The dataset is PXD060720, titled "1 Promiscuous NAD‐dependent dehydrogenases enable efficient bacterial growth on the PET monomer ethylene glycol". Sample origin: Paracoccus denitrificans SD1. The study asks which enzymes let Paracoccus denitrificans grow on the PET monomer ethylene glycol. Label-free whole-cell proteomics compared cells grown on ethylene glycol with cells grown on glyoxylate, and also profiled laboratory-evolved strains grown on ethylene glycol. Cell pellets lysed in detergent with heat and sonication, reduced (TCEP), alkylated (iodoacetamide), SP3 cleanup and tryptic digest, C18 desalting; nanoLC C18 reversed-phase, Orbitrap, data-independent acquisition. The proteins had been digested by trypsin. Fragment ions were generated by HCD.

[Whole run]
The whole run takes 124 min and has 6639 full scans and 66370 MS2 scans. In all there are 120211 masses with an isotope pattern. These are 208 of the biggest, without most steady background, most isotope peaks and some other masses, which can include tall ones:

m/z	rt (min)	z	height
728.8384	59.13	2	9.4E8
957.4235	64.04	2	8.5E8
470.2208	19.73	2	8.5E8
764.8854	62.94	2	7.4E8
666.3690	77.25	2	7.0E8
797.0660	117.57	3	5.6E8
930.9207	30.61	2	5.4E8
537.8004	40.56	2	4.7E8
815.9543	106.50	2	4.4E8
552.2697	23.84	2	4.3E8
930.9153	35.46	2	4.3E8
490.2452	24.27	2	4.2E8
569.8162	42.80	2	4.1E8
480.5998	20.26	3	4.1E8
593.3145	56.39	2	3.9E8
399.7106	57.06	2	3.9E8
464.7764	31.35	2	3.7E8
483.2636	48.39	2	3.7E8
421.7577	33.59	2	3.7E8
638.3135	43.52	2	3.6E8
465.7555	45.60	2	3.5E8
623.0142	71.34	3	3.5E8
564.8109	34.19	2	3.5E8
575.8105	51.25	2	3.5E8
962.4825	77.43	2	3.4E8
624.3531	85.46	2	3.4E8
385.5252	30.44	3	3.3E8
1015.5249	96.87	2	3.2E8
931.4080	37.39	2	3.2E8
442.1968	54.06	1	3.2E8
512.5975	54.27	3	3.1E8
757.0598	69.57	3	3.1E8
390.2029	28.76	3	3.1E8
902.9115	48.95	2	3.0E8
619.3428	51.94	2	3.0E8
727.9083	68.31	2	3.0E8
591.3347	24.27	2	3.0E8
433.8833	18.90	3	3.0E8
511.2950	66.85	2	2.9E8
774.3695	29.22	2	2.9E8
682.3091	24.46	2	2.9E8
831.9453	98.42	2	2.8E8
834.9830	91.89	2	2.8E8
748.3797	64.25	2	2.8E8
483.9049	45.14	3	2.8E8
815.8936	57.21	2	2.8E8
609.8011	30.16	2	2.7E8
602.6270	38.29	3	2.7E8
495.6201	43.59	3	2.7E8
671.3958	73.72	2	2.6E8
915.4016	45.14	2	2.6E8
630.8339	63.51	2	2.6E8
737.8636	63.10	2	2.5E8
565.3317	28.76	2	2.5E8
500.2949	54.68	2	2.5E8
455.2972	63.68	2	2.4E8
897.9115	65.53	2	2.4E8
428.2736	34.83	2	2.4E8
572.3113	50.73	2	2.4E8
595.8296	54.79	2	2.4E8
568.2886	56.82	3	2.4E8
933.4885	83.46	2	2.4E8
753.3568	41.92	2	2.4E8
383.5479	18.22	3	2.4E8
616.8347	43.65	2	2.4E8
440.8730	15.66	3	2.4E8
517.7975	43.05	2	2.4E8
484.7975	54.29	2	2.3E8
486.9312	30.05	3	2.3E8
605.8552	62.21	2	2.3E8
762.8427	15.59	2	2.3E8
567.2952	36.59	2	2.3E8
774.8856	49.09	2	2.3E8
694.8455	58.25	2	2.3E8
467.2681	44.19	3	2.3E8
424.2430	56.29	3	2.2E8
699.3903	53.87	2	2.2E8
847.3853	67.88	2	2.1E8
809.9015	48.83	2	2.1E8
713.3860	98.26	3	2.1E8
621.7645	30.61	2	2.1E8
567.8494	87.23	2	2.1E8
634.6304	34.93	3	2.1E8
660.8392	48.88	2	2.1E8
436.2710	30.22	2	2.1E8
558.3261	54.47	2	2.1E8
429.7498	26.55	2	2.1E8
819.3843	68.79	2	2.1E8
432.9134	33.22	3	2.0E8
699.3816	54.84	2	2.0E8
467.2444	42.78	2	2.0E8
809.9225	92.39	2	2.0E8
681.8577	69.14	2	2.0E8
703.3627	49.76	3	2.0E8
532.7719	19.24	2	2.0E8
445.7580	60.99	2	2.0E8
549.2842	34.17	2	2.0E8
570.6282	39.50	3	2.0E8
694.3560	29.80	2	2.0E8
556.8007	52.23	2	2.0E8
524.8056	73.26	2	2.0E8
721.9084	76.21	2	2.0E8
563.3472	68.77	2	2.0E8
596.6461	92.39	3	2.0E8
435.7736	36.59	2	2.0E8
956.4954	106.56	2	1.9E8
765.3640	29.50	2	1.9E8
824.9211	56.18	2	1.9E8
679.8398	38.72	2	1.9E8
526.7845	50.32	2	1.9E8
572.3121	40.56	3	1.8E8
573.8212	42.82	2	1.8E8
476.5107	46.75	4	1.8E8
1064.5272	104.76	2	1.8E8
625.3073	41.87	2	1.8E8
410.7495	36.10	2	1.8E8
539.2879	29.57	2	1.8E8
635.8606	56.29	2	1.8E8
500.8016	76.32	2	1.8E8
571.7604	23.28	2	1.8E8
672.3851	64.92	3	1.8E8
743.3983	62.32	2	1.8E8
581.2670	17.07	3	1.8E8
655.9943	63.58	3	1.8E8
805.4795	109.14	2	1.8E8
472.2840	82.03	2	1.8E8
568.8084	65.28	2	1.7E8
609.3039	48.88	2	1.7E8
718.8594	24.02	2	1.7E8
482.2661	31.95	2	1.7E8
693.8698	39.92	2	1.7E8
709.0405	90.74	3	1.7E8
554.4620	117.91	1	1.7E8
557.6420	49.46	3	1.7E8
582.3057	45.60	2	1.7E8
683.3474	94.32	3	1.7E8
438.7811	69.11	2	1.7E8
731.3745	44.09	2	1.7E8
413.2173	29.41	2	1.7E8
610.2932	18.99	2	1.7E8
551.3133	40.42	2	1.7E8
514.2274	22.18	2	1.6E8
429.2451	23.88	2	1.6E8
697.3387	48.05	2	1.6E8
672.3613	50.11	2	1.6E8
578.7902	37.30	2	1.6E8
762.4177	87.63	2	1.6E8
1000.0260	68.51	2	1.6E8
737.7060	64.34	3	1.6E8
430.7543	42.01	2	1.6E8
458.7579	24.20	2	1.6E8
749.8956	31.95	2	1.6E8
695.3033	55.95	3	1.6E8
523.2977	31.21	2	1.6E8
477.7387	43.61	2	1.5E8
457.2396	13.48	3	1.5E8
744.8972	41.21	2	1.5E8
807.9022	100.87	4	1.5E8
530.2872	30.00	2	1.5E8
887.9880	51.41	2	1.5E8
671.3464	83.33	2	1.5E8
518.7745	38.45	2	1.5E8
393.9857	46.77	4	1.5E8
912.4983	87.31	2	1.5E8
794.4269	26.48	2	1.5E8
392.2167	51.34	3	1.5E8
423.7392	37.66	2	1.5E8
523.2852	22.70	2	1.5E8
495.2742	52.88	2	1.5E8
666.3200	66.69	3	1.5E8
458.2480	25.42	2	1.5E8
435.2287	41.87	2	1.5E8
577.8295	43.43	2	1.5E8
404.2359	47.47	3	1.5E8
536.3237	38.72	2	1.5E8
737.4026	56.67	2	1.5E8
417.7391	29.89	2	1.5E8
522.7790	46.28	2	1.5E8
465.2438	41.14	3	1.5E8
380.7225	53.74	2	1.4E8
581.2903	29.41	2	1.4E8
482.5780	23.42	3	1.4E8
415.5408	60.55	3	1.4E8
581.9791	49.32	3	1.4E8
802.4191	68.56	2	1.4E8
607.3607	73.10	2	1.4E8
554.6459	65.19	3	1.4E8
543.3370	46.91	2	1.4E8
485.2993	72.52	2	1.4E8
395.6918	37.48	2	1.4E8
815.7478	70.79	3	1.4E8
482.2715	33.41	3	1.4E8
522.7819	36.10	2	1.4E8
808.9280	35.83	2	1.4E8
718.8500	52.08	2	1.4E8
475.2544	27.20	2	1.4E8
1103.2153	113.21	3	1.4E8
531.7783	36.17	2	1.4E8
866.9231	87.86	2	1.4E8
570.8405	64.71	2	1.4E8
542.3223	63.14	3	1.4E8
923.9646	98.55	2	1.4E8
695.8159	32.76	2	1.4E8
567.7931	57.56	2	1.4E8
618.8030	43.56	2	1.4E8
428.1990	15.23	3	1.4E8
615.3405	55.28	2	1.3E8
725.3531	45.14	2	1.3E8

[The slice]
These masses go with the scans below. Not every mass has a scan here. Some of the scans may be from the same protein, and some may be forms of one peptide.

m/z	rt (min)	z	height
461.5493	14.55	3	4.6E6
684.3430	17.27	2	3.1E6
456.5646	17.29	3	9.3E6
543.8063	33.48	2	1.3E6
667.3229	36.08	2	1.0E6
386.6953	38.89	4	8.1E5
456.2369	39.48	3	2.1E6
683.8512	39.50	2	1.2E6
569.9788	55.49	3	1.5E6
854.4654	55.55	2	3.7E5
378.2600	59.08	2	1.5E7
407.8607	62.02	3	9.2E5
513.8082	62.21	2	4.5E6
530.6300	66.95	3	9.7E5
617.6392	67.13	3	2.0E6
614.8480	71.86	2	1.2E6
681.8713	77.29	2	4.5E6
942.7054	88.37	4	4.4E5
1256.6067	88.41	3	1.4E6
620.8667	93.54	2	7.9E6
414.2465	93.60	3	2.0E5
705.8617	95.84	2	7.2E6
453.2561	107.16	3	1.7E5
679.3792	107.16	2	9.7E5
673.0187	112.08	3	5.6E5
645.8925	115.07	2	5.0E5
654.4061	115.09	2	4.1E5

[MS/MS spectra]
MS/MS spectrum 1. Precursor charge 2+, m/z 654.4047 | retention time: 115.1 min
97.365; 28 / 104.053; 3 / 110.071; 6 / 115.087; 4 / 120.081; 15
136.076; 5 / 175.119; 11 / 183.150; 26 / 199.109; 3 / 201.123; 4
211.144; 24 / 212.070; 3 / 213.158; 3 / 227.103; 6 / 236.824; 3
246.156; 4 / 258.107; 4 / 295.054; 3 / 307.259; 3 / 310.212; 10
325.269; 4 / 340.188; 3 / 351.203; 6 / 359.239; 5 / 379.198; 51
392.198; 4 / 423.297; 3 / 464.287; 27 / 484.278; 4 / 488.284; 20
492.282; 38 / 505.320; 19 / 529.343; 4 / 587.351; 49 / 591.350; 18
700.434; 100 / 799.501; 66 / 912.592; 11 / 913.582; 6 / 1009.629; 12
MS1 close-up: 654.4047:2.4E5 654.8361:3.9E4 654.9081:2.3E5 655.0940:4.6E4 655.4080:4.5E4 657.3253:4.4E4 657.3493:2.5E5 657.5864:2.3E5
Peak assignments: y_1 +R 175.119, y_2 +A 246.156, y_3 +I 359.239, y_4 +E 488.284, y_5 +V 587.351, y_6 +L 700.434, y_7 +V 799.501, y_8 +L 912.592, y_9++ +P 505.320, b_4-NH3 379.198, b_5-NH3 492.282, b_6-NH3 591.350, int(LP-CO) 183.150, int(LP) 211.144, int(LV) 213.158, int(PLV) 310.212, int(LPLV) 423.297
Peptide matches:
#1 QGLPLVLVEIAR, probability 99%
Source protein: Uncharacterized protein (Pden_0910, A1B0H7)

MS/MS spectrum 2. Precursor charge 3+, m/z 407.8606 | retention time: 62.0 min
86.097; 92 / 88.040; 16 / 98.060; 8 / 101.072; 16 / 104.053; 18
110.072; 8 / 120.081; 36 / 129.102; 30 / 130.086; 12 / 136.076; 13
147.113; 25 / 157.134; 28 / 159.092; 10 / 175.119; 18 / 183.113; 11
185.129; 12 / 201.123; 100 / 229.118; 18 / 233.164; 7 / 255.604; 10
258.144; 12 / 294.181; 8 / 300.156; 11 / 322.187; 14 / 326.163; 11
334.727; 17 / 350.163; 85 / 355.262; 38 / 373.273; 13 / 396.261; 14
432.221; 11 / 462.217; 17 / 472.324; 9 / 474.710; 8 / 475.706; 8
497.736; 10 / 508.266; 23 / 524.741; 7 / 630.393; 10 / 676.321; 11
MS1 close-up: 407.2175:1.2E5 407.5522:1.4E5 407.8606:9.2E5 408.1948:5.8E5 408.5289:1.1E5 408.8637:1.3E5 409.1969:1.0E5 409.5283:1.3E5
Peak assignments: -
Peptide matches: no confident match

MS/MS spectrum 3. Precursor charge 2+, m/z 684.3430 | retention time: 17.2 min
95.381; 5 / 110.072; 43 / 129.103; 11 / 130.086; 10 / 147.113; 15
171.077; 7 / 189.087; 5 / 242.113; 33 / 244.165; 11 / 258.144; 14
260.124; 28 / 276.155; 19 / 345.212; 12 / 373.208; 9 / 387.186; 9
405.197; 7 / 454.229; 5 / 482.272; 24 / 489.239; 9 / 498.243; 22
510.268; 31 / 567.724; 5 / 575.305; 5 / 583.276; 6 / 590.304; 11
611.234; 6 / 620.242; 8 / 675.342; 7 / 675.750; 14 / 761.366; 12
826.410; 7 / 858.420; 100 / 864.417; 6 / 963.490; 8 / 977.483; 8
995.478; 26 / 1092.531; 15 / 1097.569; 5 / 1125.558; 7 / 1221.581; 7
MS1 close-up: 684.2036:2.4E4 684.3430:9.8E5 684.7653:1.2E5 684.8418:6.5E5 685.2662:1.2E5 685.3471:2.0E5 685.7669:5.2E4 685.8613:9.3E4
Peak assignments: y_1 +K 147.113, y_2 +E 276.155, y_3 +E 405.197, y_5 +AV 575.305, y_7 +GE 761.366, y_8 +P 858.420, y_9 +H 995.478, y_9++ 498.243, y_11++ +AI 590.304, b_2 +ST 189.087, b_3 +A 260.124, b_4 +I 373.208, b_5 +H 510.268, b_9 864.417, b_10 +V 963.490, b_11 +E 1092.531, b_12 +E 1221.581, y_1-H2O 129.103, y_1-NH3 130.086, y_2-H2O 258.144, y_3-H2O 387.186, y_9-H2O++ 489.239, b_2-H2O 171.077, b_3-H2O 242.113, a_4 345.212, a_5 482.272, precursor-H2O++ 675.342, int(PGEAV) 454.229, int(PGEAVE) 583.276, immonium H 110.072
Peptide matches:
#1 STAIHPGEAVEEK, probability 99%
Source protein: Uncharacterized protein (Pden_0910, A1B0H7)

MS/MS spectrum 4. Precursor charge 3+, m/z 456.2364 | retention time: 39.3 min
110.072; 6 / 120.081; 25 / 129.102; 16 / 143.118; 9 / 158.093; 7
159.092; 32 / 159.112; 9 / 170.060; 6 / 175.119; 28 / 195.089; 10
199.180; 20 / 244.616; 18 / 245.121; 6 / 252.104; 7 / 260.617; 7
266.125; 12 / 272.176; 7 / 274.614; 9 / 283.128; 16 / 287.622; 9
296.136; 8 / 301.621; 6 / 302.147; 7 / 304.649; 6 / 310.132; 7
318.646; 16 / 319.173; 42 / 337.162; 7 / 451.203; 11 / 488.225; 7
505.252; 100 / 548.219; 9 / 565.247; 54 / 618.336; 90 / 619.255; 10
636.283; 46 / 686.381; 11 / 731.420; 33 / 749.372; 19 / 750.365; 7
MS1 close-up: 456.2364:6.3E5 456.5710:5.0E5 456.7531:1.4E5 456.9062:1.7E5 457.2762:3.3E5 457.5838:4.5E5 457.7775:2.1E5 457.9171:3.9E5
Peak assignments: y_1 +R 175.119, y_3 +GS 319.173, y_4 +W 505.252, y_5 +L 618.336, y_6 +L 731.420, b_2 +GH 195.089, b_3 +A 266.125, b_4 +A 337.162, b_5 +N 451.203, b_6 +N 565.247, b_6++ 283.128, b_7 +A 636.283, b_7++ 318.646, b_8 +L 749.372, y_1-NH3 158.093, y_2-NH3 245.121, y_3-NH3 302.147, y_4-NH3 488.225, y_4-NH3++ 244.616, b_6-NH3 548.219, b_6-NH3++ 274.614, b_7-NH3 619.255, b_7-NH3++ 310.132, immonium H 110.072, immonium W 159.092
Peptide matches:
#1 GHAANNALLWGSR, probability 99%
Source protein: Uncharacterized protein (Pden_0910, A1B0H7)

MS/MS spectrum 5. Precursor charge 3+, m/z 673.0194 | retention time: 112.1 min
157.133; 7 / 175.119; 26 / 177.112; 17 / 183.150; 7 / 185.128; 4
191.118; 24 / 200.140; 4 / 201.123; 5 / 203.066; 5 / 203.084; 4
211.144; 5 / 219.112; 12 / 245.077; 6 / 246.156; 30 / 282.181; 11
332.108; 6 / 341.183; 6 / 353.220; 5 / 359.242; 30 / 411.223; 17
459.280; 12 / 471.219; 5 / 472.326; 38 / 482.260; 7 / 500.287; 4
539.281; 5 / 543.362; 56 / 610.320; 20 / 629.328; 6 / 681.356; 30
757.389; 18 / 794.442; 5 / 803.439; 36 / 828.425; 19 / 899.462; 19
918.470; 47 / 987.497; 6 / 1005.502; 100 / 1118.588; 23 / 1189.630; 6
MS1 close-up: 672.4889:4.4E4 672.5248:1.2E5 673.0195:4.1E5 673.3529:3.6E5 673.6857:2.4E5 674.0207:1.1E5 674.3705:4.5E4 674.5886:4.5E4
Peak assignments: y_1 +R 175.119, y_2 +A 246.156, y_3 +I 359.242, y_4 +L 472.326, y_5 +A 543.362, y_7 +EM 803.439, y_8 +D 918.470, y_9 +S 1005.502, y_10 +L 1118.588, y_11 +A 1189.630, b_2 +FA 219.112, b_5 +PLA 500.287, b_6 +E 629.328, b_8 +AG 757.389, b_9 +A 828.425, b_10 +A 899.462, y_9-H2O 987.497, a_2 191.118, int(LA-CO) 157.133, int(PL-CO) 183.150, int(LA) 185.128, int(LS) 201.123, int(SD) 203.066, int(MA) 203.084, int(PL) 211.144, int(DE) 245.077, int(APL) 282.181, int(SDE) 332.108, int(APLA) 353.220, int(PLAE) 411.223, int(PLAEA) 482.260, int(PLAEAG) 539.281
Peptide matches:
#1 FAPLAEAGAALSDEMALIAR, probability 99%
Source protein: Transcriptional regulator, ArsR family (Pden_4812, A1BBH9)

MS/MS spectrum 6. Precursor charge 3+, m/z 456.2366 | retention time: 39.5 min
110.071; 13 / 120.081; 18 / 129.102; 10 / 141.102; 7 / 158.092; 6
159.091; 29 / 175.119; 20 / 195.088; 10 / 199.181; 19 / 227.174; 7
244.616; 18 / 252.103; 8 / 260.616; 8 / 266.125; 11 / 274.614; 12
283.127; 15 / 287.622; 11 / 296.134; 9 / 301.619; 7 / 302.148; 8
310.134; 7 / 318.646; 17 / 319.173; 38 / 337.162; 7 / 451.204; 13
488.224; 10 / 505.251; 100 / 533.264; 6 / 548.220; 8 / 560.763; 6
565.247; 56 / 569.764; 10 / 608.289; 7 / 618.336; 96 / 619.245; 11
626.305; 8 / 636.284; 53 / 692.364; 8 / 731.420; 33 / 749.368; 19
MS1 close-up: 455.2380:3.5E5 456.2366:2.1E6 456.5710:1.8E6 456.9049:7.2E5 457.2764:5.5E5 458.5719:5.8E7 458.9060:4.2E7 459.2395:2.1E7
Same precursor as scan 4 and at about the same time. Recurring here: scan 4's b_7, b_7++, b_8, y_1, y_3, y_4, y_5 and y_6.
Peak assignments: y_1 +R 175.119, y_3 +GS 319.173, y_4 +W 505.251, y_5 +L 618.336, y_6 +L 731.420, b_2 +GH 195.088, b_3 +A 266.125, b_4 +A 337.162, b_5 +N 451.204, b_6 +N 565.247, b_6++ 283.127, b_7 +A 636.284, b_7++ 318.646, b_8 +L 749.368, y_1-NH3 158.092, y_3-NH3 302.148, y_4-NH3 488.224, y_4-NH3++ 244.616, b_6-NH3 548.220, b_6-NH3++ 274.614, b_7-NH3++ 310.134, a_7 608.289, int(LL-CO) 199.181, int(LL) 227.174, immonium H 110.071, immonium W 159.091
Peptide matches:
#1 GHAANNALLWGSR, probability 99%
Source protein: Uncharacterized protein (Pden_0910, A1B0H7)

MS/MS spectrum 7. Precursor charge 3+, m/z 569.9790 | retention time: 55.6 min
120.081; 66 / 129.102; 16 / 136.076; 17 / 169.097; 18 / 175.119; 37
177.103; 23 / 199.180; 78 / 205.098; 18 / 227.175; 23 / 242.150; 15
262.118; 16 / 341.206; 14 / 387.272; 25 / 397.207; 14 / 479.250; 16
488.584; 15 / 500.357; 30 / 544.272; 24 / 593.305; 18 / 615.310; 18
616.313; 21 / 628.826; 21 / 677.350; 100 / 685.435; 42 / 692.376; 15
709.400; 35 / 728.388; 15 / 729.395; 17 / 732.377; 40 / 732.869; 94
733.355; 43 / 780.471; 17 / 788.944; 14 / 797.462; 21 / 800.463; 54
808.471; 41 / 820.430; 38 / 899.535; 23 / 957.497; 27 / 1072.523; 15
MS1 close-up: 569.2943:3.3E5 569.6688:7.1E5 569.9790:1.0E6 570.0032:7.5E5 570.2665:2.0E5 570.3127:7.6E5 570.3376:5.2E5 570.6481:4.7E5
Peak assignments: y_1 +R 175.119, y_6 692.376, y_8 +GA 820.430, y_9 +H 957.497, y_9++ 479.250, y_10 +D 1072.523, y_11++ +L 593.305, y_12++ +A 628.826, y_13++ +P 677.350, b_2 +LI 227.175, y_14-H2O++ 732.377, y_14-NH3++ 732.869, b_12-NH3++ 616.313, a_2 199.180, int(PA) 169.097, int(IQ) 242.150, int(PALD) 397.207
Peptide matches:
#1 LIQPALDHGATMLTAR, probability 99%
Source protein: N-formylglutamate amidohydrolase (Pden_0056, A1AY29)

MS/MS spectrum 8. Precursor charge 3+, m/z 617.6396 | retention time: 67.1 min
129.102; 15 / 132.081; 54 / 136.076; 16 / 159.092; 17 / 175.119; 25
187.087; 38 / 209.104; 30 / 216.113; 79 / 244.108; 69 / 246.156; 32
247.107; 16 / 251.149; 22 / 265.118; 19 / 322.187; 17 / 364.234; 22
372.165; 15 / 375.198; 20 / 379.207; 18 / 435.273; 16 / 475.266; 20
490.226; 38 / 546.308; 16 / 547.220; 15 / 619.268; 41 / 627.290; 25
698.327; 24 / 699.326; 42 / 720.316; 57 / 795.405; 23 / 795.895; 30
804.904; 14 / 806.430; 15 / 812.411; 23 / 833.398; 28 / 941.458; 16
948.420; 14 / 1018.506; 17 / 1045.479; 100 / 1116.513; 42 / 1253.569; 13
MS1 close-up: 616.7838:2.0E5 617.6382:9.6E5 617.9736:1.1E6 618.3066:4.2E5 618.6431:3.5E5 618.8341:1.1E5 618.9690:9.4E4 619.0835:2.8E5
Peak assignments: y_1 +R 175.119, y_2 +A 246.156, y_3 +E 375.198, y_4 +D 490.226, y_5 +E 619.268, y_6 +T 720.316, y_7 +L 833.398, y_8 +D 948.420, y_9 +P 1045.479, y_10 +A 1116.513, y_11 +H 1253.569, y_11++ 627.290, b_2 +GW 244.108, b_3 +Q 372.165, b_7 806.430, b_9 +PD 1018.506, y_14-H2O++ 795.405, y_14-NH3++ 795.895, a_2 216.113, int(HA) 209.104, int(LH) 251.149, int(LHA) 322.187, int(ILH) 364.234, int(ILHA) 435.273, immonium W 159.092
Peptide matches:
#1 GWQILHAPDLTEDEAR, probability 99%
Source protein: Transcriptional regulator, ArsR family (Pden_4812, A1BBH9)

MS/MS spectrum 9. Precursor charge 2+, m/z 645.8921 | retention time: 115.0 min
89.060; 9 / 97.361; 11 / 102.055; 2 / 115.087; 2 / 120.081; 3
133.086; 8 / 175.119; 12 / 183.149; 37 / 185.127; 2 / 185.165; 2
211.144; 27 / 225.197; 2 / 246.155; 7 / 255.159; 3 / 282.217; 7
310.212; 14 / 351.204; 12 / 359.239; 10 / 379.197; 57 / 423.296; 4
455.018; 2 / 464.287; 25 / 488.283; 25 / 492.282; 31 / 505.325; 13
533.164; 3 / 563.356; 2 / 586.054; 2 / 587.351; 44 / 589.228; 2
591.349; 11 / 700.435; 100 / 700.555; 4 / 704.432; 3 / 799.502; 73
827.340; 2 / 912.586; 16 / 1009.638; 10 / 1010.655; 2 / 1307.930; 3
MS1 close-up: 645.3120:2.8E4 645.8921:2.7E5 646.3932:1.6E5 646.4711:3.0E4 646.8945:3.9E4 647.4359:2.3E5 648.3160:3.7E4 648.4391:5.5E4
Compared with scan 1, the neutral mass is about 17.03 Da lighter. Shared peaks include that scan's y_2, y_3, y_4, y_5, y_6, y_7, y_8 and y_9++.
Peak assignments: y_1 +R 175.119, y_2 +A 246.155, y_3 +I 359.239, y_4 +E 488.283, y_5 +V 587.351, y_6 +L 700.435, y_7 +V 799.502, y_8 +L 912.586, y_9 +P 1009.638, y_9++ 505.325, b_4 379.197, b_5 +L 492.282, b_6 +V 591.349, b_7 +L 704.432, a_4 351.204, a_5 464.287, a_6 563.356, int(LP-CO) 183.149, int(IA) 185.127, int(LP) 211.144, int(PLV) 310.212, int(LPLV) 423.296, immonium E 102.055
Peptide matches:
#1 [Gln->pyro-Glu]-QGLPLVLVEIAR, probability 99%
Source protein: Uncharacterized protein (Pden_0910, A1B0H7)

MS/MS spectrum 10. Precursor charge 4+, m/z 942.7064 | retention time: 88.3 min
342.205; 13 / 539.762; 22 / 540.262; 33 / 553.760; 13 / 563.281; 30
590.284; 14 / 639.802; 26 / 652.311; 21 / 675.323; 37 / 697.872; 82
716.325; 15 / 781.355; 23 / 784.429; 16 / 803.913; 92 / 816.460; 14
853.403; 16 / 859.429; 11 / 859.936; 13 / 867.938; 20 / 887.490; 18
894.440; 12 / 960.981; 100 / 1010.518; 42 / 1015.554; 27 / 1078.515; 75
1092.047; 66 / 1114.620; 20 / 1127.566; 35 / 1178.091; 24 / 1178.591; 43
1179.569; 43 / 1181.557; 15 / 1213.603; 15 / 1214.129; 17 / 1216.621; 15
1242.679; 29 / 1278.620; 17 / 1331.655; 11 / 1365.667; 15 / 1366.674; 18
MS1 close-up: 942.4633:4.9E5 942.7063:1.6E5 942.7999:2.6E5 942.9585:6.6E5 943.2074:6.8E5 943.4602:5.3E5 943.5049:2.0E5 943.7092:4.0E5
Peak assignments: y_7 784.429, y_12++ 697.872, y_14++ +PD 803.913, y_15++ +Q 867.938, y_16++ +W 960.981, y_17++ +V 1010.518, y_18++ +Y 1092.047, y_19++ +A 1127.566, y_20++ +T 1178.091, y_21++ +A 1213.603, b_7 652.311, b_8 +E 781.355, y_15-NH3++ 859.429, int(PPPAAE) 563.281, y_15-NH3++ isotope 859.936, y_20++ isotope 1178.591
Peptide matches:
#1 MSPPPAAEPSFTEATAYVWQPDPDRLEPVAEVNR, probability 90%
Source protein: Uncharacterized protein (Pden_0910, A1B0H7)

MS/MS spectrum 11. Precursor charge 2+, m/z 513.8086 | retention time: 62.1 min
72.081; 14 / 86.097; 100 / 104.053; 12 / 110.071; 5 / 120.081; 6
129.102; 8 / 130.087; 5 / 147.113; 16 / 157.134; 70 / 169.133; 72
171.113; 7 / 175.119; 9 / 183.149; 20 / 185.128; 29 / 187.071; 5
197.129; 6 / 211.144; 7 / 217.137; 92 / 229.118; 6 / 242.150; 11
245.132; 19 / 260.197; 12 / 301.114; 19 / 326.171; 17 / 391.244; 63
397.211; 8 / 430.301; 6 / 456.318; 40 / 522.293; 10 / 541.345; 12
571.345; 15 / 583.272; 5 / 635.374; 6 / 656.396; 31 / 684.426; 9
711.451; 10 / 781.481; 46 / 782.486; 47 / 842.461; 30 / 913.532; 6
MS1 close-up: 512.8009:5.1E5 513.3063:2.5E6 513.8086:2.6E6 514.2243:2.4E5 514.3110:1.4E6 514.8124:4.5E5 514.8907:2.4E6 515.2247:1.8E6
Peak assignments: y_1 +K 147.113, y_2 +L 260.197, y_4 +PV 456.318, y_5 +D 571.345, y_6 +I 684.426, y_7 +P 781.481, y_7++ 391.244, b_2 +IM 245.132, y_1-H2O 129.102, y_1-NH3 130.087, a_2 217.137, int(PV-CO) 169.133, int(PI-CO) 183.149, int(PV) 197.129, int(PI) 211.144, int(ID) 229.118, int(PID) 326.171, int(PIDPV) 522.293, int(PIDPVL) 635.374, immonium V 72.081, immonium L/I 86.097, immonium M 104.053
Peptide matches:
#1 IMPIDPVLK at M+1, probability 90%
Probably co-isolated: IMAGLGVIPR, 2+, precursor 513.81. Ions: y_1 175.119, y_5 541.345, y_7 711.451, y_8 782.486, y_9 913.532

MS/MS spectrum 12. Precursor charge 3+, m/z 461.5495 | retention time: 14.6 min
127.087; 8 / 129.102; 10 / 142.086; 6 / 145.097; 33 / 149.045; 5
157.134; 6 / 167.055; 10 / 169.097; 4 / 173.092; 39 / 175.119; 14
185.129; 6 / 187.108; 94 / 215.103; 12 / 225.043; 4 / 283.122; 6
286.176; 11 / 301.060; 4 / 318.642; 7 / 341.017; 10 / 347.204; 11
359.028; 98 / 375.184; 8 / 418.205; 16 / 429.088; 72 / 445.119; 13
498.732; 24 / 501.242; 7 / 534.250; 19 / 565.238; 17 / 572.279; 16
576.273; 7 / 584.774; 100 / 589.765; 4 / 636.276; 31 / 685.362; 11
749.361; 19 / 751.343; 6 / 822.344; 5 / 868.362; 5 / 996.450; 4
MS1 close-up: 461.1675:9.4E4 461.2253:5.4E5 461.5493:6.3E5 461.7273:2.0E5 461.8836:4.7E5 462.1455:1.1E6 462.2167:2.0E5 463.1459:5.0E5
Peak assignments: -
Peptide matches: not identified

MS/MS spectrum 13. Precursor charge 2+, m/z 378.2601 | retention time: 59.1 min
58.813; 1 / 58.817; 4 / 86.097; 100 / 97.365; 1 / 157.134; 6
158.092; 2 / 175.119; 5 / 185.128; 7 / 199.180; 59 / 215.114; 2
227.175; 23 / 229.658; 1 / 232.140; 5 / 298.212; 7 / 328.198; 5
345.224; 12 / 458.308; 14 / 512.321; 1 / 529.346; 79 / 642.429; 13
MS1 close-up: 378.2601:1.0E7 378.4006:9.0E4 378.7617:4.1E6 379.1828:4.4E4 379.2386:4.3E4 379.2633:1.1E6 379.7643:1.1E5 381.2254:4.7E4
Peak assignments: y_1 +R 175.119, y_2 +G 232.140, y_3 +L 345.224, y_4 +I 458.308, y_4++ 229.658, y_5 +A 529.346, y_6 +L 642.429, b_2 +LL 227.175, b_3 +A 298.212, y_1-NH3 158.092, y_2-NH3 215.114, y_3-NH3 328.198, y_5-NH3 512.321, a_2 199.180, int(LA-CO) 157.134, int(LA) 185.128, immonium L/I 86.097
Peptide matches:
#1 LLAILGR, probability 65%
#2 ILALLGR, probability 15%
#3 LLALLGR, probability 15%
Leucine and isoleucine cannot be told apart here.
Source protein: Uncharacterized protein (Pden_0910, A1B0H7)

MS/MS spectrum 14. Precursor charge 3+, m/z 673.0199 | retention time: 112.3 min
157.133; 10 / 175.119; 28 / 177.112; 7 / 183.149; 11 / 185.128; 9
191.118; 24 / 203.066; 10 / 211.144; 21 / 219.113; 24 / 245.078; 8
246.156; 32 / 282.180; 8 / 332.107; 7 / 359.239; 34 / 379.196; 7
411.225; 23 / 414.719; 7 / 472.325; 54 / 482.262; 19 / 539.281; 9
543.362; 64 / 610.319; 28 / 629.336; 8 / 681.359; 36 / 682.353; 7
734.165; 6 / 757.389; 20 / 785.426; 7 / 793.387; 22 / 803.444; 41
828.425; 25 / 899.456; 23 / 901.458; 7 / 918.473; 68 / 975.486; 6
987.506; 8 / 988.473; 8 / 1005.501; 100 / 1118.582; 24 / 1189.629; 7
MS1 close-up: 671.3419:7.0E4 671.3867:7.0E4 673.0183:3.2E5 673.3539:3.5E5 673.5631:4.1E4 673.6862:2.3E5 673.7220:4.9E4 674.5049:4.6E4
The same precursor as scan 5 and at about the same time. Shared peaks include that scan's y_3, y_4, y_5, y_7, y_8, y_9, y_10 and y_11.
Peak assignments: y_1 +R 175.119, y_2 +A 246.156, y_3 +I 359.239, y_4 +L 472.325, y_5 +A 543.362, y_7 +EM 803.444, y_8 +D 918.473, y_9 +S 1005.501, y_10 +L 1118.582, y_11 +A 1189.629, b_2 +FA 219.113, b_6 629.336, b_8 +AG 757.389, b_9 +A 828.425, b_10 +A 899.456, y_9-NH3 988.473, b_7-H2O 682.353, a_2 191.118, int(LA-CO) 157.133, int(PL-CO) 183.149, int(LA) 185.128, int(SD) 203.066, int(PL) 211.144, int(DE) 245.078, int(APL) 282.180, int(SDE) 332.107, int(PLAE) 411.225, int(PLAEA) 482.262, int(PLAEAG) 539.281
Peptide matches:
#1 FAPLAEAGAALSDEMALIAR, probability 99%
Source protein: Transcriptional regulator, ArsR family (Pden_4812, A1BBH9)

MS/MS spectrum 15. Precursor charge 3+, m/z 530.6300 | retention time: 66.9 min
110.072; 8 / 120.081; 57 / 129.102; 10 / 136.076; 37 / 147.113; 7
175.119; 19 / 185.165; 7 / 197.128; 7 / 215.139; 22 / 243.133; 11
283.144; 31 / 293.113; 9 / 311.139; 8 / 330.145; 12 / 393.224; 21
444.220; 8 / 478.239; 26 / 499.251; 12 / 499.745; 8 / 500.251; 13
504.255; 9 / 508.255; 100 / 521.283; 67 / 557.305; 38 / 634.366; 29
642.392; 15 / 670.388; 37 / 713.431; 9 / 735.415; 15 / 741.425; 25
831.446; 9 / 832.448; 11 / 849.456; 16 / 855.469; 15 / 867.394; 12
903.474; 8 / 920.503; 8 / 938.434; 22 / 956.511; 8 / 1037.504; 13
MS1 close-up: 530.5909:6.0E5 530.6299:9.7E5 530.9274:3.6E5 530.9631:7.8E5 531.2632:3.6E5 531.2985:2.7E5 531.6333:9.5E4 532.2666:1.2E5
Peak assignments: y_1 +R 175.119, y_3 +FA 393.224, y_4 +Q 521.283, y_5 +L 634.366, y_6 +T 735.415, y_7 +N 849.456, y_8 +A 920.503, b_4 444.220, b_5 +L 557.305, b_6 +L 670.388, b_7 +A 741.425, b_8 +N 855.469, b_9 +T 956.511, y_4-NH3 504.255, y_7-H2O 831.446, y_8-NH3 903.474, a_6 642.392, a_7 713.431, int(TL-H2O) 197.128, int(TL) 215.139, immonium F 120.081
Peptide matches:
#1 ARDTLLANTLQFAR, probability 99%
Source protein: Uncharacterized protein (Pden_0910, A1B0H7)

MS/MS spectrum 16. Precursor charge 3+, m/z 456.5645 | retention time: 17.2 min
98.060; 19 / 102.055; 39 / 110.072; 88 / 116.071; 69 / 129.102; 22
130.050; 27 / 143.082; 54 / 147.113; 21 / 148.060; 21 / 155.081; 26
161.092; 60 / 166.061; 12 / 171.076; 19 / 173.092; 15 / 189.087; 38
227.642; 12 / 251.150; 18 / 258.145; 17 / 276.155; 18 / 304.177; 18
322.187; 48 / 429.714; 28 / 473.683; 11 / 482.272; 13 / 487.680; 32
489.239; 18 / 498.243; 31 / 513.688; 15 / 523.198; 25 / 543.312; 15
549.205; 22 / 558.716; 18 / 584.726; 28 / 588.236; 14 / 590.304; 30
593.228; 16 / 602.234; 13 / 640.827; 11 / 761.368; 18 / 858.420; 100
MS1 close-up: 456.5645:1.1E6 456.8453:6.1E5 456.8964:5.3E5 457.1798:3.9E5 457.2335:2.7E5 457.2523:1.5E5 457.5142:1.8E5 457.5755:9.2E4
Same neutral mass as scan 3, at another charge and at about the same time. Recurring here: that scan's b_2, y_1, y_2, y_7, y_8, y_9++ and y_11++.
Peak assignments: y_1 +K 147.113, y_2 +E 276.155, y_7 761.368, y_8 +P 858.420, y_8++ 429.714, y_9++ +H 498.243, y_11++ +AI 590.304, y_12++ +T 640.827, b_2 +ST 189.087, y_1-H2O 129.102, y_2-H2O 258.145, y_9-H2O++ 489.239, b_2-H2O 171.076, a_2 161.092, int(PG) 155.081, int(TA) 173.092, int(IH) 251.150, int(AIH) 322.187, immonium E 102.055, immonium H 110.072
Peptide matches:
#1 STAIHPGEAVEEK, probability 99%
Source protein: Uncharacterized protein (Pden_0910, A1B0H7)

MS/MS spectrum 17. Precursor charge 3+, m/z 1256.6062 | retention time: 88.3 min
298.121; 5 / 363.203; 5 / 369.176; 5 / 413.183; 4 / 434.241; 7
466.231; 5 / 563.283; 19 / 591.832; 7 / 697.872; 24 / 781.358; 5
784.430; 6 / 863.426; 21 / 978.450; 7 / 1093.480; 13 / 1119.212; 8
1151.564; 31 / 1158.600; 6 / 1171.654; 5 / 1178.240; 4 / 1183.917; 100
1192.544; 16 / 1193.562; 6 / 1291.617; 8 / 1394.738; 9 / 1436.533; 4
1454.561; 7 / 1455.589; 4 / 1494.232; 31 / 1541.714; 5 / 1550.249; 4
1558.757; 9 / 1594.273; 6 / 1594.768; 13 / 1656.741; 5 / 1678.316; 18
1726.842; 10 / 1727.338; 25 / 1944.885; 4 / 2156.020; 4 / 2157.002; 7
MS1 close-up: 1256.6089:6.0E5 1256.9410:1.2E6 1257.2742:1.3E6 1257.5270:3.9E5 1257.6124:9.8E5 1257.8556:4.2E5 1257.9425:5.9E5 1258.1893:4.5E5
The same neutral mass as scan 10, at another charge and at about the same time. Shared peaks include that scan's b_8, y_7 and y_12++.
Peak assignments: y_7 784.430, y_10++ +RLE 591.832, y_12 +PD 1394.738, y_12++ 697.872, y_26++ 1494.232, y_27++ +E 1558.757, y_28++ +A 1594.273, y_30++ +PA 1678.316, y_31++ +P 1726.842, y_31+++ 1151.564, y_32+++ +P 1183.917, b_4 413.183, b_8 781.358, y_27-NH3++ 1550.249, b_3-H2O 298.121, int(PPPA) 363.203, int(PAAE) 369.176, int(PPPAA) 434.241, int(PPAAE) 466.231, int(PPPAAE) 563.283, y_28++ isotope 1594.768, y_31++ isotope 1727.338
Peptide matches:
#1 MSPPPAAEPSFTEATAYVWQPDPDRLEPVAEVNR, probability 60%
Source protein: Uncharacterized protein (Pden_0910, A1B0H7), if the peptide is right
Probably co-isolated: WSDEHYDYDATAWDATDADSYVVDDPDLFSER, 3+, precursor 1257.18. Ions: y_7 863.426, y_8 978.450, y_9 1093.480, y_10 1192.544, y_11 1291.617, y_13 1541.714, y_14 1656.741

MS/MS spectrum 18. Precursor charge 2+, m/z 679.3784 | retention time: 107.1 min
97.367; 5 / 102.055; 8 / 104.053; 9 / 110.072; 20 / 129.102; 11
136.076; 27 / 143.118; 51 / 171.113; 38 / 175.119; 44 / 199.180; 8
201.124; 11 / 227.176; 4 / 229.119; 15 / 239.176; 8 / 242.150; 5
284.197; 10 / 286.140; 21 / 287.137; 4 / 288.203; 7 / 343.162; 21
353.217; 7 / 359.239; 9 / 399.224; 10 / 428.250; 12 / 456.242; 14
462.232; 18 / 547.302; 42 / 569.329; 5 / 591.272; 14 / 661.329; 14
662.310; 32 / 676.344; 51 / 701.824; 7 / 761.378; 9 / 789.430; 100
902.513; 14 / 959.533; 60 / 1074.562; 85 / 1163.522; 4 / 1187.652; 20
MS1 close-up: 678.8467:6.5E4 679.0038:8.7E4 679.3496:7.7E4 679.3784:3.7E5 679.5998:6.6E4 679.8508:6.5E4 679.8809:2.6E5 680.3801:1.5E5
Peak assignments: y_1 +R 175.119, y_2 +L 288.203, y_3 +A 359.239, y_5 +GM 547.302, y_6 +E 676.344, y_7 +L 789.430, y_8 +I 902.513, y_9 +G 959.533, y_10 +D 1074.562, y_11 +I 1187.652, b_2 +GL 171.113, b_3 +I 284.197, b_4 +D 399.224, b_5 +G 456.242, b_6 +I 569.329, a_2 143.118, a_5 428.250, int(LI-CO) 199.180, int(ID-CO) 201.124, int(LI) 227.176, int(ID) 229.119, int(IDG) 286.140, immonium E 102.055, immonium M 104.053
Peptide matches:
#1 GLIDGILEGMALR, probability 99%
Source protein: Transcriptional regulator, ArsR family (Pden_4812, A1BBH9)

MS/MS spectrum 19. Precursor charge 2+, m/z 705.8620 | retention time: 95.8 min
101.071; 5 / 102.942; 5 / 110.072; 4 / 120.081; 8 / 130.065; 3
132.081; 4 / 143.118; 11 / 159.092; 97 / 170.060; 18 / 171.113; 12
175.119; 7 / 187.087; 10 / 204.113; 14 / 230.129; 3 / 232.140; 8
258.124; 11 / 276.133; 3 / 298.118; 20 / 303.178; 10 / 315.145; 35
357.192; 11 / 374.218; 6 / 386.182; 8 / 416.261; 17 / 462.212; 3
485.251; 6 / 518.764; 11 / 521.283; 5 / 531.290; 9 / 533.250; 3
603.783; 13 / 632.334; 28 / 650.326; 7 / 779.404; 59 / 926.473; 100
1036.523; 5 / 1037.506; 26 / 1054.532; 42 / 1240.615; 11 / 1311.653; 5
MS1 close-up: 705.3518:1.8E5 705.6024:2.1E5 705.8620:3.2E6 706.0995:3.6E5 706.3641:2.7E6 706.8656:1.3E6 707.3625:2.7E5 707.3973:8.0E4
Peak assignments: y_1 +R 175.119, y_2 +G 232.140, y_3 +A 303.178, y_4 +L 416.261, y_5 +D 531.290, y_6 +T 632.334, y_7 +F 779.404, y_8 +F 926.473, y_9 +Q 1054.532, y_10 +W 1240.615, y_11 +A 1311.653, b_2 +VA 171.113, b_3 +W 357.192, b_4 +Q 485.251, y_9-H2O 1036.523, y_9-NH3 1037.506, y_9-H2O++ 518.764, a_2 143.118, int(AW-CO) 230.129, int(AW) 258.124, int(QF) 276.133, int(WQ) 315.145, int(AWQ) 386.182, int(WQF) 462.212, int(AWQF) 533.250, immonium Q 101.071, immonium F 120.081, immonium W 159.092
Peptide matches:
#1 VAWQFFTDLAGR, probability 99%
Source protein: Uncharacterized protein (Pden_0910, A1B0H7)

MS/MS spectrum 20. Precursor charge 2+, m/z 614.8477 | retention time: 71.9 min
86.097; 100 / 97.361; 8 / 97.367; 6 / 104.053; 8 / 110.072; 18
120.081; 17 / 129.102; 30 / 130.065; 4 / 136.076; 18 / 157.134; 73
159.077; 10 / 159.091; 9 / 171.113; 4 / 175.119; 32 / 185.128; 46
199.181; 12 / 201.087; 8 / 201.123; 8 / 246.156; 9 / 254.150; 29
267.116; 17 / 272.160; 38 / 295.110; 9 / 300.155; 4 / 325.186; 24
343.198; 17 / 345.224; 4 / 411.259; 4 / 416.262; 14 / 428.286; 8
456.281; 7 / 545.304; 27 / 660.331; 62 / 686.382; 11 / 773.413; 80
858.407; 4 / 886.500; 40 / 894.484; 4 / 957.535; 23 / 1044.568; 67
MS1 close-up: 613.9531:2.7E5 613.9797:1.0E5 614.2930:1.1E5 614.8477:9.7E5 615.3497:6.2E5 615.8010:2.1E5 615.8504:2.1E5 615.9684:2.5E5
Peak assignments: y_1 +R 175.119, y_2 +A 246.156, y_3 +V 345.224, y_4 +A 416.262, y_5 +E 545.304, y_6 +D 660.331, y_7 +I 773.413, y_8 +L 886.500, y_9 +A 957.535, y_10 +S 1044.568, b_2 +AL 185.128, b_3 +S 272.160, b_4 +A 343.198, b_5 +L 456.281, b_3-H2O 254.150, b_4-H2O 325.186, a_2 157.134, a_5 428.286, int(SA) 159.077, int(AV) 171.113, int(EA) 201.087, int(LS) 201.123, int(EAV) 300.155, immonium L/I 86.097
Peptide matches:
#1 ALSALIDEAVAR, probability 99%
Source protein: N-formylglutamate amidohydrolase (Pden_0056, A1AY29)

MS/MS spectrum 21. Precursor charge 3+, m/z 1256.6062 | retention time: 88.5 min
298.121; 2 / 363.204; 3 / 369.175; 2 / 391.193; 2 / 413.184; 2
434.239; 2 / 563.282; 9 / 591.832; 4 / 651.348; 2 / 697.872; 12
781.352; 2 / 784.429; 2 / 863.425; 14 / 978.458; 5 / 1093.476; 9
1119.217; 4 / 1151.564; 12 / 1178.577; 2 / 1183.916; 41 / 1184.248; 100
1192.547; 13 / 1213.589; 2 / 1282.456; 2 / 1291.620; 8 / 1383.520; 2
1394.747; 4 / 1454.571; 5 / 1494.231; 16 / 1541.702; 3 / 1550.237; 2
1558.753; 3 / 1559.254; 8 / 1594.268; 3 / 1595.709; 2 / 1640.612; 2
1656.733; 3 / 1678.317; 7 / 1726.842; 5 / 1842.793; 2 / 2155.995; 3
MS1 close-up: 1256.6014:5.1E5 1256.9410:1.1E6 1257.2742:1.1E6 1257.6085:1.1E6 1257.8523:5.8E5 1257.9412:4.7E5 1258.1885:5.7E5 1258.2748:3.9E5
The same neutral mass as scan 10, in a different charge state and at about the same time. The peaks in common include that scan's b_8, y_7 and y_12++.
Peak assignments: y_7 784.429, y_10++ +RLE 591.832, y_12 +PD 1394.747, y_12++ 697.872, y_26++ 1494.231, y_27++ +E 1558.753, y_28++ +A 1594.268, y_30++ +PA 1678.317, y_31++ +P 1726.842, y_31+++ 1151.564, y_32+++ +P 1183.916, b_4 413.184, b_8 781.352, y_27-NH3++ 1550.237, b_3-H2O 298.121, int(PPPA) 363.204, int(PAAE) 369.175, int(PPPAA) 434.239, int(PPPAAE) 563.282, y_32+++ isotope 1184.248, y_27++ isotope 1559.254
Peptide matches:
#1 MSPPPAAEPSFTEATAYVWQPDPDRLEPVAEVNR, probability 90%
Source protein: Uncharacterized protein (Pden_0910, A1B0H7)

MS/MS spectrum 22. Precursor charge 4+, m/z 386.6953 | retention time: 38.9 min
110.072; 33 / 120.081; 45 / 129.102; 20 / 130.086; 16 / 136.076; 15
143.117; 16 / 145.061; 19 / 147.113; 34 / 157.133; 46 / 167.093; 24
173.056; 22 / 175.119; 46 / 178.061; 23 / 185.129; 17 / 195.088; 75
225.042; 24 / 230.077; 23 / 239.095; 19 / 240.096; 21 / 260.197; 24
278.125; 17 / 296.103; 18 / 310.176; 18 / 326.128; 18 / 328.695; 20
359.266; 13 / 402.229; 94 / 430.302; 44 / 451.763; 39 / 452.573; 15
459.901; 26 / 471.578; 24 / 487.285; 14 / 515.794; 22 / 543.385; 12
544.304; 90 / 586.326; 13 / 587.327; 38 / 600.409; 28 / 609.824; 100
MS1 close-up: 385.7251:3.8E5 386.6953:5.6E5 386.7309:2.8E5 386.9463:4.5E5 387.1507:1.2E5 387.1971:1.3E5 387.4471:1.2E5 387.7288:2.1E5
Peak assignments: y_1 +R 175.119, y_5++ 328.695, y_6++ +F 402.229, y_7++ +V 451.763, y_8++ +A 487.285, y_9++ +G 515.794, y_10++ +G 544.304, y_11++ +M 609.824, y_12+++ +H 452.573, y_13+++ +G 471.578, b_3 +MGH 326.128, int(GH-CO) 167.093, int(GH) 195.088, immonium H 110.072, immonium F 120.081
Peptide matches:
#1 MGHMGGAVFIRPDR, probability 99%
Source protein: Transcriptional regulator, ArsR family (Pden_4812, A1BBH9)
Probably co-isolated: DGGLAVLK, 2+, precursor 386.73. Ions: y_1 147.113, b_2 173.056, b_3 230.077, y_2 260.197, y_3 359.266, y_4 430.302, y_5 543.385, y_6 600.409

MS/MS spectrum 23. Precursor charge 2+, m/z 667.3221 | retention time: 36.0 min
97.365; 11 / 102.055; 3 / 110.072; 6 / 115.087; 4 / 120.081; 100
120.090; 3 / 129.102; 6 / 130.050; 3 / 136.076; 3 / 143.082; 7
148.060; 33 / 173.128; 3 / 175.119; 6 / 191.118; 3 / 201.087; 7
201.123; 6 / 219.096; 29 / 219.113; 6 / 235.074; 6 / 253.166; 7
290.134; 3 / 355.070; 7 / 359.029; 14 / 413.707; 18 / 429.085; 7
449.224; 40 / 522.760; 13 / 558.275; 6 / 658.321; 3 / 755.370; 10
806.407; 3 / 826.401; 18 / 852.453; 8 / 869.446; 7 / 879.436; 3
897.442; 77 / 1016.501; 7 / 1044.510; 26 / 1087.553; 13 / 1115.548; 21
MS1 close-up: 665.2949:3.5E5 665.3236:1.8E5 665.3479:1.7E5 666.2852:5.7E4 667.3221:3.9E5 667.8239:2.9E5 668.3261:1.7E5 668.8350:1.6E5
Peak assignments: y_1 +E 148.060, y_2 +A 219.096, y_3 +A 290.134, b_7 755.370, b_8 +A 826.401, b_8++ 413.707, b_9 +A 897.442, b_9++ 449.224, b_10 +F 1044.510, b_10++ 522.760, b_11 +A 1115.548, b_11++ 558.275, y_1-H2O 130.050, y_2-H2O 201.087, b_2-NH3 253.166, b_9-H2O 879.436, a_9 869.446, a_11 1087.553, precursor-H2O++ 658.321, int(AA-CO) 115.087, int(AA) 143.082, int(AF-CO) 191.118, int(AF) 219.113, immonium E 102.055, immonium F 120.081
Peptide matches:
#1 LRPDASDAAFAAE, probability 99%
Source protein: N-formylglutamate amidohydrolase (Pden_0056, A1AY29)

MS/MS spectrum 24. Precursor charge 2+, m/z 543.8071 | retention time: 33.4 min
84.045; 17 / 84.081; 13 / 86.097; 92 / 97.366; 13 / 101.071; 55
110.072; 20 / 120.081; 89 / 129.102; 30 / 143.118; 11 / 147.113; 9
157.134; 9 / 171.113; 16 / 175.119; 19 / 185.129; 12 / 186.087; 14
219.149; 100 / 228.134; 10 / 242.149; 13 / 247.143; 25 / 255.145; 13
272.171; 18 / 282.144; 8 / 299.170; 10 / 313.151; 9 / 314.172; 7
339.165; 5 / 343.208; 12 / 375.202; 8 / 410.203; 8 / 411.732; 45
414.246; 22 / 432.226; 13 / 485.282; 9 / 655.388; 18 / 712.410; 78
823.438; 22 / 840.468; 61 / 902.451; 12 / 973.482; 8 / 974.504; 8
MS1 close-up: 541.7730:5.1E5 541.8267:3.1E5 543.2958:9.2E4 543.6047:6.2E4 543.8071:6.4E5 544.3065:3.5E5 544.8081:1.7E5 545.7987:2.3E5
Peak assignments: y_1 +R 175.119, y_2 +P 272.171, y_3 +A 343.208, y_4 +A 414.246, y_5 +A 485.282, y_7 +IG 655.388, y_8 +G 712.410, y_9 +Q 840.468, b_2 +FV 247.143, b_3 +Q 375.202, b_4 +G 432.226, y_2-NH3 255.145, y_9-NH3 823.438, a_2 219.149, int(GI-CO) 143.118, int(GI) 171.113, int(QG) 186.087, int(VQ) 228.134, int(IGA) 242.149, int(QGI) 299.170, immonium Q-NH3 84.045, immonium L/I 86.097, immonium Q 101.071, immonium F 120.081
Peptide matches:
#1 FVQGIGAAAPR, probability 99%
Source protein: Bcr/CflA family efflux transporter (Pden_1778, A1B2Y1)

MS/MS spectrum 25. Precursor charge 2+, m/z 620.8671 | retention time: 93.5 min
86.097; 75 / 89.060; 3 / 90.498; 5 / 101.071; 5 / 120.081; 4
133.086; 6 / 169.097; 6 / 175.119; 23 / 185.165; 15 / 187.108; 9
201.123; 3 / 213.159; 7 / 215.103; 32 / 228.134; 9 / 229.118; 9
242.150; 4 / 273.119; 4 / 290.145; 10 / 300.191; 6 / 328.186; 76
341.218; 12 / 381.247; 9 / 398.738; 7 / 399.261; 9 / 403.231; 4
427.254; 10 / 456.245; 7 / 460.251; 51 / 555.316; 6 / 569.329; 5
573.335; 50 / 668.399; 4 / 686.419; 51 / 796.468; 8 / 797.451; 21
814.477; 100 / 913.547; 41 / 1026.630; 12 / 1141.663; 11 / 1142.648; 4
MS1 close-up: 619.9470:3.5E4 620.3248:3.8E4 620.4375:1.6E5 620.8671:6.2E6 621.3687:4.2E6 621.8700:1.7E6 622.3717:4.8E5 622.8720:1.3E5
Peak assignments: y_1 +R 175.119, y_2 +D 290.145, y_3 +I 403.231, y_4 +G 460.251, y_5 +I 573.335, y_6 +L 686.419, y_7 +Q 814.477, y_8 +V 913.547, y_9 +L 1026.630, y_10 +D 1141.663, b_2 +VD 215.103, b_3 +L 328.186, b_4 +V 427.254, b_5 +Q 555.316, b_6 +L 668.399, y_2-NH3 273.119, y_7-H2O 796.468, y_7-NH3 797.451, y_7-H2O++ 398.738, a_2 187.108, a_3 300.191, a_4 399.261, int(LV-CO) 185.165, int(DL-CO) 201.123, int(LV) 213.159, int(VQ) 228.134, int(DL) 229.118, int(QL) 242.150, int(LVQ) 341.218, int(DLVQ) 456.245, immonium L/I 86.097, immonium Q 101.071
Peptide matches:
#1 VDLVQLIGIDR, probability 99%
Source protein: Uncharacterized protein (Pden_0910, A1B0H7)

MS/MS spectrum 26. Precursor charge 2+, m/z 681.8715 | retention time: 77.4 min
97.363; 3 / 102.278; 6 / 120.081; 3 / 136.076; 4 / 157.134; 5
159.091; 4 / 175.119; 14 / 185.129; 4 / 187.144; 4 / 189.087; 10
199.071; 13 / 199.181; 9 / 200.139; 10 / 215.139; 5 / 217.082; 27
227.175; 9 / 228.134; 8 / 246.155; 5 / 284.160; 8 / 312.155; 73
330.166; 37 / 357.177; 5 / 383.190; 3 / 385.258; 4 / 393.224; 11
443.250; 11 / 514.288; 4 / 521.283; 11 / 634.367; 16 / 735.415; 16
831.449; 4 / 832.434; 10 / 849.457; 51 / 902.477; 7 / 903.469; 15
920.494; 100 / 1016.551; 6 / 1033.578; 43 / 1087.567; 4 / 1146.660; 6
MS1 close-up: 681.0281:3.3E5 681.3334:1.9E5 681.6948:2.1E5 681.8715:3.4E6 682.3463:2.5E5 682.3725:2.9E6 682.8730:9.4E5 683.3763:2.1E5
Relative to scan 15, the neutral mass is about 227.14 Da lighter. Recurring here: that scan's y_1, y_3, y_4, y_5, y_6, y_7 and y_8. Shifted by that mass: scan 15's b_4 to 217.082 (b_2 here), b_5 to 330.166 (b_3 here), b_6 to 443.250 (b_4 here), b_7 to 514.288 (b_5 here).
Peak assignments: y_1 +R 175.119, y_2 +A 246.155, y_3 +F 393.224, y_4 +Q 521.283, y_5 +L 634.367, y_6 +T 735.415, y_7 +N 849.457, y_8 +A 920.494, y_9 +L 1033.578, y_10 +L 1146.660, b_2 +DT 217.082, b_3 +L 330.166, b_4 +L 443.250, b_5 +A 514.288, y_7-H2O 831.449, y_7-NH3 832.434, y_8-H2O 902.477, y_8-NH3 903.469, y_9-NH3 1016.551, b_2-H2O 199.071, b_3-H2O 312.155, a_2 189.087, int(LA-CO) 157.134, int(LA) 185.129, int(TL-CO) 187.144, int(LL-CO) 199.181, int(TL) 215.139, int(LL) 227.175, immonium F 120.081
Peptide matches:
#1 DTLLANTLQFAR, probability 99%
Source protein: Uncharacterized protein (Pden_0910, A1B0H7)

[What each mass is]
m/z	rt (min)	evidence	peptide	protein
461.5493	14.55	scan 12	unknown	-
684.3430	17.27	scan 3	STAIHPGEAVEEK	Uncharacterized protein (A1B0H7)
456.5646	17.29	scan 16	STAIHPGEAVEEK	Uncharacterized protein (A1B0H7)
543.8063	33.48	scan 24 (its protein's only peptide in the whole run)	FVQGIGAAAPR	Bcr/CflA family efflux transporter (A1B2Y1) (rests on one peptide)
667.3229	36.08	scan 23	LRPDASDAAFAAE	N-formylglutamate amidohydrolase (A1AY29)
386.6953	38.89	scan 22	MGHMGGAVFIRPDR	Transcriptional regulator, ArsR family (A1BBH9)
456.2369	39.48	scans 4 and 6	GHAANNALLWGSR	Uncharacterized protein (A1B0H7)
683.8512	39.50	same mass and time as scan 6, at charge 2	GHAANNALLWGSR	Uncharacterized protein (A1B0H7)
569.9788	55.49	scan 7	LIQPALDHGATMLTAR	N-formylglutamate amidohydrolase (A1AY29)
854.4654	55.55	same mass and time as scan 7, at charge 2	LIQPALDHGATMLTAR	N-formylglutamate amidohydrolase (A1AY29)
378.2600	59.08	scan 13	LLAILGR (I or L uncertain)	Uncharacterized protein (A1B0H7)
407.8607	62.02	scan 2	unknown	-
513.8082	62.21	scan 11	IMPIDPVLK at M+1	-
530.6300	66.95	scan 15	ARDTLLANTLQFAR	Uncharacterized protein (A1B0H7)
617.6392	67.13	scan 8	GWQILHAPDLTEDEAR	Transcriptional regulator, ArsR family (A1BBH9)
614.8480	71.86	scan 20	ALSALIDEAVAR	N-formylglutamate amidohydrolase (A1AY29)
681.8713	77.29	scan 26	DTLLANTLQFAR	Uncharacterized protein (A1B0H7)
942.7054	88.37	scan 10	MSPPPAAEPSFTEATAYVWQPDPDRLEPVAEVNR	Uncharacterized protein (A1B0H7)
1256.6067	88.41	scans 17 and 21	MSPPPAAEPSFTEATAYVWQPDPDRLEPVAEVNR	Uncharacterized protein (A1B0H7)
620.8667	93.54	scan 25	VDLVQLIGIDR	Uncharacterized protein (A1B0H7)
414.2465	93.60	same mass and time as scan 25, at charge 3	VDLVQLIGIDR	Uncharacterized protein (A1B0H7)
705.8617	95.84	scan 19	VAWQFFTDLAGR	Uncharacterized protein (A1B0H7)
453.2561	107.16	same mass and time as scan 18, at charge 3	GLIDGILEGMALR	Transcriptional regulator, ArsR family (A1BBH9)
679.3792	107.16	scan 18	GLIDGILEGMALR	Transcriptional regulator, ArsR family (A1BBH9)
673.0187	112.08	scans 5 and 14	FAPLAEAGAALSDEMALIAR	Transcriptional regulator, ArsR family (A1BBH9)
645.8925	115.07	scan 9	[Gln->pyro-Glu]-QGLPLVLVEIAR	Uncharacterized protein (A1B0H7)
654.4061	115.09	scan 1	QGLPLVLVEIAR	Uncharacterized protein (A1B0H7)

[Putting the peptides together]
- Scans 1, 3, 4, 6, 9, 10, 13, 15, 16, 19, 21, 25 and 26: 9 peptides of Uncharacterized protein (Pden_0910, A1B0H7). These scans cover residues 16-87, 105-116, 125-131, 193-205 and 264-275 of its 280 residues. Scan 17 may belong here too.
- Scans 5, 8, 14, 18 and 22: 4 peptides of Transcriptional regulator, ArsR family (Pden_4812, A1BBH9). These scans cover residues 10-22, 111-126, 130-143 and 185-204 of its 284 residues.
- Scans 7, 20 and 23: 3 peptides of N-formylglutamate amidohydrolase (Pden_0056, A1AY29). These scans cover residues 57-72, 145-156 and 275-287 of its 287 residues.